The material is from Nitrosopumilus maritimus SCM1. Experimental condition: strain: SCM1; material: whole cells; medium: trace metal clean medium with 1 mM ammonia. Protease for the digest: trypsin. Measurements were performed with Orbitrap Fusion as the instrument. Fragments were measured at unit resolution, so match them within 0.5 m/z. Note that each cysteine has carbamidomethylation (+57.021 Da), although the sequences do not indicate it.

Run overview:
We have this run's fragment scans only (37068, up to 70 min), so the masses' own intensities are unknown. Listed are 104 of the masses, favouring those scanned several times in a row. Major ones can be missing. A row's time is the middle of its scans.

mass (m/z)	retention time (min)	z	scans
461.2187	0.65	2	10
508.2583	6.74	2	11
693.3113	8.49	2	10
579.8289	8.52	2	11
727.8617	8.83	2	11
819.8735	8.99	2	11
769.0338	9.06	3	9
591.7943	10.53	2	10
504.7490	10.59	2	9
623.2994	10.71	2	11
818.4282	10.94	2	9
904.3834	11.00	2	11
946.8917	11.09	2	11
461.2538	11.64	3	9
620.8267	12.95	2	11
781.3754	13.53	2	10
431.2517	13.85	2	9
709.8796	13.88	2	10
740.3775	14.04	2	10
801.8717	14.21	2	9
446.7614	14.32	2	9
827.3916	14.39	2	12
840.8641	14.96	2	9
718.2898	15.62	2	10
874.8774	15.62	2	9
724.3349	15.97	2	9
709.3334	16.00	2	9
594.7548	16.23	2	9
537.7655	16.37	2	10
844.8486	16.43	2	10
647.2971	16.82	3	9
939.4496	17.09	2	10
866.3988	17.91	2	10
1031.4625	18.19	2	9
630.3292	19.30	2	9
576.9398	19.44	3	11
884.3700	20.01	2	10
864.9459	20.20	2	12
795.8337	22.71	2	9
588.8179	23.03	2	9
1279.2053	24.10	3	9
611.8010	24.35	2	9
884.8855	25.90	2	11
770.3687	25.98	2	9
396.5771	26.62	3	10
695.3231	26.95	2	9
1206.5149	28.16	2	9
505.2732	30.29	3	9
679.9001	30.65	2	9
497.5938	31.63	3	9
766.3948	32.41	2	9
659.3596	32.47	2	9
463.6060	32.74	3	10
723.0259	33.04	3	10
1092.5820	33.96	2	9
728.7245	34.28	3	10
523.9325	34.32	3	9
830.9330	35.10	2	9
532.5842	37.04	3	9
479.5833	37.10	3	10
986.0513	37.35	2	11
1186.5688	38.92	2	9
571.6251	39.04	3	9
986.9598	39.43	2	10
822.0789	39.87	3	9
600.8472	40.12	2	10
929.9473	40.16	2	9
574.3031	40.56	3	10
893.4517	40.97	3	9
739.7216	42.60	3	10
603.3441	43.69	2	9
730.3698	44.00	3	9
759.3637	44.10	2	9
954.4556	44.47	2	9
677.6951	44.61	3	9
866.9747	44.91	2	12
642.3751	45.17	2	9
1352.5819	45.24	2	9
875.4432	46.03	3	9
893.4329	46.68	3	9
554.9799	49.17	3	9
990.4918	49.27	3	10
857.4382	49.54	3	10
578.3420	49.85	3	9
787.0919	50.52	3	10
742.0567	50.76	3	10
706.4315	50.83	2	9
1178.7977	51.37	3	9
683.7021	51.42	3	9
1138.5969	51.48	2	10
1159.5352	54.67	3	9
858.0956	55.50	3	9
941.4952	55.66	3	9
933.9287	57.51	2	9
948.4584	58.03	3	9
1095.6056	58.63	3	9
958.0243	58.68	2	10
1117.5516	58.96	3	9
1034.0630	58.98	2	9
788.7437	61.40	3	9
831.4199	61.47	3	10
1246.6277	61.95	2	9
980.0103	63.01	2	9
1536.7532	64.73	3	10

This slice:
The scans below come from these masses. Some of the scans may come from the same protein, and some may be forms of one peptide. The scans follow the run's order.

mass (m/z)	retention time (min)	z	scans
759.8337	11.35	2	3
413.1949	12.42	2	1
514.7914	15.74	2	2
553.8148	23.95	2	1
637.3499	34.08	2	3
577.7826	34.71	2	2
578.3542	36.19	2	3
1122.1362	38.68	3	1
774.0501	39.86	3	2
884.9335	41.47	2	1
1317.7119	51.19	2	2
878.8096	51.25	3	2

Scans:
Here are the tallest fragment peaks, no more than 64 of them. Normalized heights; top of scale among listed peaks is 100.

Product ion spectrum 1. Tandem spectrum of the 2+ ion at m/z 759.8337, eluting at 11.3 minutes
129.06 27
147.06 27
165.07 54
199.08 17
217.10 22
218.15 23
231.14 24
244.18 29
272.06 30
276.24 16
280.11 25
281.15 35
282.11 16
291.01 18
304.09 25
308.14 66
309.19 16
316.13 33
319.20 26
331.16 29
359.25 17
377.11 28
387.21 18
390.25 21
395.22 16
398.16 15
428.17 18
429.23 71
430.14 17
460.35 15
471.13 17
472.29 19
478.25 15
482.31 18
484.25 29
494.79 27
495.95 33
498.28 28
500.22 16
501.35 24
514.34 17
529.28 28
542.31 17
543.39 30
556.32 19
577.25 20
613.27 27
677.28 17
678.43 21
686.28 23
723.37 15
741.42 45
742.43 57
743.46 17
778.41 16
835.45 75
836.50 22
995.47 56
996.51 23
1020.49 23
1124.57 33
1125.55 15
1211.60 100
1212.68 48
Peptide: FCSECGTSLSATAK, probability 0.99
Identified fragments:
y1-H2O 129.06
y1 147.06
y2 218.15
a2 280.11
b2 308.14
y3 319.20
b3-H2O 377.11
y4 390.25
b3 395.22
y10++ 498.28
y7 or y13-H2O++ 677.28
b6 741.42
y8 778.41
y9 835.45
y9 13C 836.50
y10 995.47
y10 13C 996.51
y11 1124.57
y11 13C 1125.55
y12 1211.60
y12 13C 1212.68

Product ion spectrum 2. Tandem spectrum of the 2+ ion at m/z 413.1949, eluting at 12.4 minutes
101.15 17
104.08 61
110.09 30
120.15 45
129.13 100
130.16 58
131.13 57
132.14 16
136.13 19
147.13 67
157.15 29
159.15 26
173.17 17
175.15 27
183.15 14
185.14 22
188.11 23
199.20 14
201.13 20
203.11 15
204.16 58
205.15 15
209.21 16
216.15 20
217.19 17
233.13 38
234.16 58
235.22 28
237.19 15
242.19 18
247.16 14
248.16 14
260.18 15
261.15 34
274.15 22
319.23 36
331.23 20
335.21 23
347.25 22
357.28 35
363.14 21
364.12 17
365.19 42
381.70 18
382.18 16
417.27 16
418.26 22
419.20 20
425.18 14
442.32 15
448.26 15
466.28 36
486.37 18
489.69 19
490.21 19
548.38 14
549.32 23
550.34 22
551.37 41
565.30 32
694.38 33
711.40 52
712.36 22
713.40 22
Peptide: MEVFDGK, probability 0.99
Identified fragments:
imm F 120.15
y1-H2O 129.13
y1 147.13
y2 204.16
a2 233.13
b2 261.15
y3 319.23
y4-H2O 448.26
y4 466.28
y5 565.30
y6 694.38

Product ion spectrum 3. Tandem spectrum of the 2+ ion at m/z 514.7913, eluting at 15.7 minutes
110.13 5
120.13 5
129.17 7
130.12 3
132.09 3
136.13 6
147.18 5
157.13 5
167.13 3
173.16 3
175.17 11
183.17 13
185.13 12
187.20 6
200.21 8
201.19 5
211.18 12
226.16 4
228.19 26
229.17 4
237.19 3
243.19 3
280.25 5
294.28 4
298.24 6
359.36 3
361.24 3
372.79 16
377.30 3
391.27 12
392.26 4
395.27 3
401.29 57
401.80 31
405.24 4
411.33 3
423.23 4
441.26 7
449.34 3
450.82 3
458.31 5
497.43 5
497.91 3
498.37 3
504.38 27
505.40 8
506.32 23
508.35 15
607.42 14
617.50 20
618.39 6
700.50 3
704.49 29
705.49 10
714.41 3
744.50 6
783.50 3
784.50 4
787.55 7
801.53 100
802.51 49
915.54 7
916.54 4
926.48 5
Peptide: INPSIISER, probability 0.99
Identified fragments:
y1-H2O 157.13
y1 175.17
a2 200.21
b2-NH3 211.18
b2 228.19
y3 391.27
y3 13C 392.26
b4-NH3 395.27
y7++ 401.29
y8++ 458.31
y4 504.38
y4 13C 505.40
b5-NH3 508.35
y5 617.50
y5 13C 618.39
y6 704.49
y6 13C 705.49
y7-H2O 783.50
y7-NH3 784.50
y7 801.53
y7 13C 802.51
y8 915.54
y8 13C 916.54

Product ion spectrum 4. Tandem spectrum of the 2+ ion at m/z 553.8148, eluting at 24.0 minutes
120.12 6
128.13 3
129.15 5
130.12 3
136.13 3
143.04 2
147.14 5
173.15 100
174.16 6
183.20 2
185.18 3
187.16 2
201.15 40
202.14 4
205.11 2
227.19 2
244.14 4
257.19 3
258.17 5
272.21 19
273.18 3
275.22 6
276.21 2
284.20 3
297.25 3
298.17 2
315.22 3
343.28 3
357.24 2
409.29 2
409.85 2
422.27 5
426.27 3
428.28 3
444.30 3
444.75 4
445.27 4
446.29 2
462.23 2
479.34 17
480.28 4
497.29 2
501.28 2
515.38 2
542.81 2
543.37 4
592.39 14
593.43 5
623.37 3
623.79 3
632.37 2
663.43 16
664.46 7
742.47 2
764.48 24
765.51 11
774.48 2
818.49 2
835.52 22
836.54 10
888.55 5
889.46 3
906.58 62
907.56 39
Peptide: SIAATALGFQK, probability 0.99
Identified fragments:
imm F 120.12
y1-H2O 129.15
y1 147.14
a2 173.15
b2-H2O 183.20
b2 201.15
a3 244.14
y2-H2O 257.19
y2-NH3 258.17
b3 272.21
y2 275.22
a4 315.22
b4 343.28
y3 422.27
b5-H2O 426.27
b5 444.30
y4 479.34
y4 13C 480.28
b6-H2O 497.29
b6 515.38
y5 592.39
y5 13C 593.43
y6 663.43
y6 13C 664.46
y7 764.48
y7 13C 765.51
y8-NH3 818.49
y8 835.52
y8 13C 836.54
y9-H2O 888.55
y9 906.58
y9 13C 907.56

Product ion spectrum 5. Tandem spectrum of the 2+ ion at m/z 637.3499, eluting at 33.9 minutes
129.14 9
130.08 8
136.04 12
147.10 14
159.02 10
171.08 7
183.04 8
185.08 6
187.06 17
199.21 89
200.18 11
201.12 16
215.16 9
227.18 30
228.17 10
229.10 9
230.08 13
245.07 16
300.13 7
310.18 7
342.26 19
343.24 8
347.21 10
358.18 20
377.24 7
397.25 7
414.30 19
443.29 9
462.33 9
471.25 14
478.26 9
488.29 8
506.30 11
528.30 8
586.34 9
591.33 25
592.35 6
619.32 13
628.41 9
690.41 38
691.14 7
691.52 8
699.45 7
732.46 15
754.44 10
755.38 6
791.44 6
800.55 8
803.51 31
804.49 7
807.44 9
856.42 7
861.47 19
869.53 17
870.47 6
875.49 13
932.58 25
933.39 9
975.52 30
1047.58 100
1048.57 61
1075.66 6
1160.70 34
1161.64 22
Peptide: ILDEIVEDSLK, probability 0.99
Identified fragments:
y1-H2O 129.14
y1 147.10
a2 199.21
b2 227.18
b3 342.26
y3 347.21
a4 443.29
y4 462.33
b4 471.25
y5 591.33
y5 13C 592.35
precursor-H2O++ 628.41
y6 690.41
y7 803.51
y7 13C 804.49
y8 932.58
y8 13C 933.39
y9 1047.58
y9 13C 1048.57
y10 1160.70
y10 13C 1161.64

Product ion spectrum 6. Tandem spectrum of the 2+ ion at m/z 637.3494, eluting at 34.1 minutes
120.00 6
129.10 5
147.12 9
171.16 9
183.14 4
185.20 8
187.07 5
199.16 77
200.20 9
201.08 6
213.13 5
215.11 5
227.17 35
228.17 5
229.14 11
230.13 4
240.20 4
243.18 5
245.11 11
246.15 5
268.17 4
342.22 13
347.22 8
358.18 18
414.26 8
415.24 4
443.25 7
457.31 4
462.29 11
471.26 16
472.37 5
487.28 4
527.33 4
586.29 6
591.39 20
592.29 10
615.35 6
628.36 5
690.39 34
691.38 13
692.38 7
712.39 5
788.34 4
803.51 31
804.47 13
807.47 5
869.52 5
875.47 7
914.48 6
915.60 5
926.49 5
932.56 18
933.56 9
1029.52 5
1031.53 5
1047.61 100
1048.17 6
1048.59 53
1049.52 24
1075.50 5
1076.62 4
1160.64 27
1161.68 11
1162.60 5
Same precursor as scan 5 and at about the same time. Recurring here: scan 5's y3, y4, y5, y6, y7, y8, y9 and y10.
Peptide: ILDEIVEDSLK, probability 0.99
Identified fragments:
y1-H2O 129.10
y1 147.12
a2 199.16
b2 227.17
y2-NH3 243.18
b3 342.22
y3 347.22
a4 443.25
y4 462.29
b4 471.26
b4 13C 472.37
y5 591.39
y5 13C 592.29
precursor-H2O++ 628.36
y6 690.39
y6 13C 691.38
y7 803.51
y7 13C 804.47
y8-H2O 914.48
y8 932.56
y8 13C 933.56
y9-H2O 1029.52
y9 1047.61
y10 1160.64
y10 13C 1161.68

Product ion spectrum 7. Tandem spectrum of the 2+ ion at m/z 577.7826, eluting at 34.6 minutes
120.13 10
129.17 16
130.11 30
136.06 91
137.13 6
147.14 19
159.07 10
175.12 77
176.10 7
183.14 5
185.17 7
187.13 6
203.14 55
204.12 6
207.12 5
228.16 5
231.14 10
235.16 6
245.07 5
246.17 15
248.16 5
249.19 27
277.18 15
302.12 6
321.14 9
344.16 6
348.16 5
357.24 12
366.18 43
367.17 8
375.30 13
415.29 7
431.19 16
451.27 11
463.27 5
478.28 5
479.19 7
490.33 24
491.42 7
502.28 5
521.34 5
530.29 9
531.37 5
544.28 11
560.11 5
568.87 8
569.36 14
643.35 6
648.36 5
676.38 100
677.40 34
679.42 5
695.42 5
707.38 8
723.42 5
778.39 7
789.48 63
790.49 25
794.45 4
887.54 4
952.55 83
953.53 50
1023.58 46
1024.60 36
Peptide: MAYLWDEVK, probability 0.99
Identified fragments:
y1-H2O 129.17
y1-NH3 130.11
imm Y 136.06
y1 147.14
imm W 159.07
a2 175.12
b2-H2O 185.17
b2 203.14
y2-H2O 228.16
y2 246.17
b3-H2O 348.16
y3-H2O 357.24
b3 366.18
b3 13C 367.17
y3 375.30
a4 451.27
b4 479.19
y4 490.33
y4 13C 491.42
precursor-H2O++ 568.87
b5-NH3 648.36
y5 676.38
y5 13C 677.40
y6 789.48
y6 13C 790.49
y7 952.55
y7 13C 953.53
y8 1023.58
y8 13C 1024.60

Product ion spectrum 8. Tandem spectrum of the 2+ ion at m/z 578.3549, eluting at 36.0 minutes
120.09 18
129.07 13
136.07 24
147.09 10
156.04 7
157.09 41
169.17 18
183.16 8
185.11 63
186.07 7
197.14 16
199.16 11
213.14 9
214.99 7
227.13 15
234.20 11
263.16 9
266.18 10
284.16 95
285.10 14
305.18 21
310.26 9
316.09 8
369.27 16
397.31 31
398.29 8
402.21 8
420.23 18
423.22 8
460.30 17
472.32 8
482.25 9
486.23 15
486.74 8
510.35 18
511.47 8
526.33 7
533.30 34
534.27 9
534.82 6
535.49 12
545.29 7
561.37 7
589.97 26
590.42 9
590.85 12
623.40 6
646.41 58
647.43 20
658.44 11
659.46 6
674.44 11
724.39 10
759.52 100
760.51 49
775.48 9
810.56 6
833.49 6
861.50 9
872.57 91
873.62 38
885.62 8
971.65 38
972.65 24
Peptide: SPVILILDASK, probability 0.99
Identified fragments:
y1-H2O 129.07
y1 147.09
a2 157.09
b2 185.11
y2 234.20
b3-H2O 266.18
b3 284.16
y3 305.18
a4 369.27
b4 397.31
b4 13C 398.29
y4-H2O 402.21
y4 420.23
b5 510.35
b5 13C 511.47
y5 533.30
y5 13C 534.27
y10++ 534.82
b6 623.40
y6 646.41
y6 13C 647.43
y7 759.52
y7 13C 760.51
b8-H2O 833.49
y8 872.57
y8 13C 873.62
y9 971.65
y9 13C 972.65

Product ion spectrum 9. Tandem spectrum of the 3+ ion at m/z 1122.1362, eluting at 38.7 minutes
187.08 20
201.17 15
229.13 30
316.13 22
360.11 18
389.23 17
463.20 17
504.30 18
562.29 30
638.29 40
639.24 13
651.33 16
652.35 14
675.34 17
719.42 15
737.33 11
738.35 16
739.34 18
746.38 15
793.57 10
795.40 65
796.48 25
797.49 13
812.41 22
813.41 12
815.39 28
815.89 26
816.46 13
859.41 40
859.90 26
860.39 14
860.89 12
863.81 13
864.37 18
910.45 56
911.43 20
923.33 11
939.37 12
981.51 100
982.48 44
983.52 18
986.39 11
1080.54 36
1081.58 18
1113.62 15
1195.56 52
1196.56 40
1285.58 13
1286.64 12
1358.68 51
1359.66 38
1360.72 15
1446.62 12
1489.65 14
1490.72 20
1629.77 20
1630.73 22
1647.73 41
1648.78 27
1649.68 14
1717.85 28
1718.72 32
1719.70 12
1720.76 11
Peptide: DAEFVIHPECSCTTPMMYDVADGSFDNQK, probability 0.99
Identified fragments:
b2 187.08
b3 316.13
y3 389.23
b4 463.20
y4 504.30
b5 562.29
y5 651.33
b6 675.34
y6 738.35
y7 795.40
y7 13C 796.48
b7 812.41
b7 13C 813.41
b14-H2O++ 815.39
y15++ 859.41
b15-H2O++ 863.81
y8 910.45
y8 13C 911.43
y9 981.51
y9 13C 982.48
y10 1080.54
y10 13C 1081.58
y11 1195.56
y11 13C 1196.56
b11 or b22++ 1285.58
y12 1358.68
y12 13C 1359.66
y13 1489.65
b14 1647.73
b14 13C 1648.78
y15 1717.85
y15 13C 1718.72

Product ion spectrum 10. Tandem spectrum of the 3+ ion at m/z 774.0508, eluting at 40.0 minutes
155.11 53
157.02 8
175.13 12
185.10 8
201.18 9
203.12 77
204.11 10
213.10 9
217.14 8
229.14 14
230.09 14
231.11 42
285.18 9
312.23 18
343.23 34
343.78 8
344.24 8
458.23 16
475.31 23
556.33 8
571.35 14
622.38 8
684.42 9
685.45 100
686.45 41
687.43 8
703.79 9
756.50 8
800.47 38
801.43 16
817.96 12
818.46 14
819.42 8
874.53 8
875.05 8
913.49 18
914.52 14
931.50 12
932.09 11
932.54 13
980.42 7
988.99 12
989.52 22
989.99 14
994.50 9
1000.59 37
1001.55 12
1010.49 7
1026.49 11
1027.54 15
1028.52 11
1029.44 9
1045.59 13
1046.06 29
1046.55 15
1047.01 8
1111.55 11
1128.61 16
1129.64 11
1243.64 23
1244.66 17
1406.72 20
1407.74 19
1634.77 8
Peptide: VMIDNIDLYDQSIDPIYHR, probability 0.99
Identified fragments:
y1 175.13
a2 203.12
b2-H2O 213.10
b2 231.11
y2 312.23
y5++ 343.23
y3-NH3 458.23
y3 475.31
y4-NH3 571.35
y10++ 622.38
y5 685.45
y11++ 703.79
y6 800.47
y13++ 817.96
y14++ 874.53
y7 913.49
y15++ 931.50
y16++ 988.99
y8 1000.59
y8 13C 1001.55
y17++ 1045.59
y9 1128.61
y9 13C 1129.64
y10 1243.64
y10 13C 1244.66
y11 1406.72
y13 1634.77

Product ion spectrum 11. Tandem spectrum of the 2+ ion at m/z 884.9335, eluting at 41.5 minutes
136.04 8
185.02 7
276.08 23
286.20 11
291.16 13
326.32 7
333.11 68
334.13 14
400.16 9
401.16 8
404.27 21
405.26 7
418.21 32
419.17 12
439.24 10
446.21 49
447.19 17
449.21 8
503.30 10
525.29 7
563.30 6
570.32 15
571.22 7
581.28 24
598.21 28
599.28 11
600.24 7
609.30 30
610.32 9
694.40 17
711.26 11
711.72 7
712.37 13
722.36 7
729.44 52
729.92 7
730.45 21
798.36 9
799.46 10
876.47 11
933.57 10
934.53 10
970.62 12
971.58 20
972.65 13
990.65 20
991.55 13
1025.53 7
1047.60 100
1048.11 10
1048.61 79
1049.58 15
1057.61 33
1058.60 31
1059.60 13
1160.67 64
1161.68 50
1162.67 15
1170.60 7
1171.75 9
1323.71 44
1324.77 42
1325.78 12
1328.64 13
Peptide: CDGLYIGGGFPEVLGSK, probability 0.99
Identified fragments:
imm Y 136.04
b2 276.08
y3 291.16
b3 333.11
y4 404.27
y4 13C 405.26
a4 418.21
y8++ 439.24
b4 446.21
b4 13C 447.19
y5 503.30
a5 581.28
b5 609.30
b5 13C 610.32
a6 694.40
y7-NH3 712.37
b6 722.36
y7 729.44
y8 876.47
y9 933.57
y10 990.65
y10 13C 991.55
y11 1047.60
y12 1160.67
y12 13C 1161.68
y13 1323.71
y13 13C 1324.77

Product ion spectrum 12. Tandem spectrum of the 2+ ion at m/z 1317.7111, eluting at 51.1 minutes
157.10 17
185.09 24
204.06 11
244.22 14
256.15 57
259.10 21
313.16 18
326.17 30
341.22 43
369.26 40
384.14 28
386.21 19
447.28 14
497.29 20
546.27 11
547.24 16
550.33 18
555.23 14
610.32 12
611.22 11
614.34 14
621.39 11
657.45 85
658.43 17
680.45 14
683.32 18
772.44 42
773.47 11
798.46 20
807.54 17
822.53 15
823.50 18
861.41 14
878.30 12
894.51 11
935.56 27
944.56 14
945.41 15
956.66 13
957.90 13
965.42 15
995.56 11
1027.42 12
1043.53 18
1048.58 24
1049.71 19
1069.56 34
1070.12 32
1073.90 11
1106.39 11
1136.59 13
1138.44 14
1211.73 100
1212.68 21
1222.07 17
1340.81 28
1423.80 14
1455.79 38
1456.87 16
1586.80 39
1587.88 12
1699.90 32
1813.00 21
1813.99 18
Peptide: ALAIQPEVLLMDEPASALDPIATQK, probability 0.99
Identified fragments:
a2 157.10
b2 185.09
b3 256.15
a4 341.22
b4 369.26
y4 447.28
b5 497.29
y6 657.45
y6 13C 658.43
y7 772.44
y7 13C 773.47
b8 822.53
b9 935.56
y9 or y18++ 956.66
y10 1043.53
b10 1048.58
b10 13C 1049.71
y20++ 1069.56
y12 1211.73
y12 13C 1212.68
y13 1340.81
b13 1423.80
y14 1455.79
y14 13C 1456.87
y15 1586.80
y15 13C 1587.88
y16 1699.90
y17 1813.00
y17 13C 1813.99

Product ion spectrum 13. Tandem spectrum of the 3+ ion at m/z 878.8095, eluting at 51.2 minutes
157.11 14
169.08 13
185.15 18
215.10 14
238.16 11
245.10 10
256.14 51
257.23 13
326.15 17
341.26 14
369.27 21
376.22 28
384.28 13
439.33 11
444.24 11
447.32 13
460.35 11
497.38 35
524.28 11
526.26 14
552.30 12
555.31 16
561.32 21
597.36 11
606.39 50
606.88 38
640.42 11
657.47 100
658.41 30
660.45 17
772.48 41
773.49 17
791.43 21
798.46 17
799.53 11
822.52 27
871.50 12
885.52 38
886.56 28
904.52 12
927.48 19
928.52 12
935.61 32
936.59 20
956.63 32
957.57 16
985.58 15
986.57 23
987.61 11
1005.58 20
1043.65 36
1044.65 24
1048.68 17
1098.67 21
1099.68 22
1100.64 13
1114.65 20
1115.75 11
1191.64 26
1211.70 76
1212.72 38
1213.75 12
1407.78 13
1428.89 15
Same neutral mass as scan 12, at another charge and at about the same time. Recurring here: that scan's b8, b9, b10, y4, y6, y7, y10 and y12.
Peptide: ALAIQPEVLLMDEPASALDPIATQK, probability 0.99
Identified fragments:
a2 157.11
b2 185.15
b3-H2O 238.16
b3 256.14
a4 341.26
b4 369.27
y3 376.22
y4 447.32
b5 497.38
y12-H2O++ 597.36
y12++ 606.39
y6-NH3 640.42
y6 657.47
y6 13C 658.41
y7 772.48
y7 13C 773.49
b8 822.52
y8 885.52
y8 13C 886.56
b9 935.61
b9 13C 936.59
y9 956.63
y9 13C 957.57
y10 1043.65
y10 13C 1044.65
b10 1048.68
y11 1114.65
y11 13C 1115.75
y12 1211.70
y12 13C 1212.72

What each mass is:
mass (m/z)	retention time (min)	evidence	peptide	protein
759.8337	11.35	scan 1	FCSECGTSLSATAK	Zinc-ribbon domain-containing protein (A9A2X9)
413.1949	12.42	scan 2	MEVFDGK	Zinc-ribbon domain-containing protein (A9A2X9)
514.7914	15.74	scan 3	INPSIISER	cbiA
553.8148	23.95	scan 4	SIAATALGFQK	cbiA
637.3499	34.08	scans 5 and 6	ILDEIVEDSLK	Phosphate ABC transporter, ATPase subunit (A9A193)
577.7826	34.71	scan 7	MAYLWDEVK	Phosphate ABC transporter, ATPase subunit (A9A193)
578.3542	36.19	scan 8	SPVILILDASK	cbiA
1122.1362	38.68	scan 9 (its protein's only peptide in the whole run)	DAEFVIHPECSCTTPMMYDVADGSFDNQK	nadA (rests on one peptide)
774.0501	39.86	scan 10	VMIDNIDLYDQSIDPIYHR	Phosphate ABC transporter, ATPase subunit (A9A193)
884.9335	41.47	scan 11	CDGLYIGGGFPEVLGSK	cbiA
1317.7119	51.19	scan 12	ALAIQPEVLLMDEPASALDPIATQK	Phosphate ABC transporter, ATPase subunit (A9A193)
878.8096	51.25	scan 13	ALAIQPEVLLMDEPASALDPIATQK	Phosphate ABC transporter, ATPase subunit (A9A193)

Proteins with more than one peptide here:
- Scans 1 and 2: 2 peptides of Zinc-ribbon domain-containing protein (Nmar_0211, A9A2X9). These scans cover residues 1-7 and 96-109 of its 119 residues.
- Scans 3, 4, 8 and 11: 4 peptides of Cobyrinate a,c-diamide synthase (cbiA, A9A118). These scans cover residues 114-124, 128-138, 286-302 and 369-377 of its 450 residues.
- Scans 5, 6, 7, 10, 12 and 13: 4 peptides of Phosphate ABC transporter, ATPase subunit (Nmar_0483, A9A193). These scans cover residues 91-109, 145-164 and 187-211 of its 277 residues.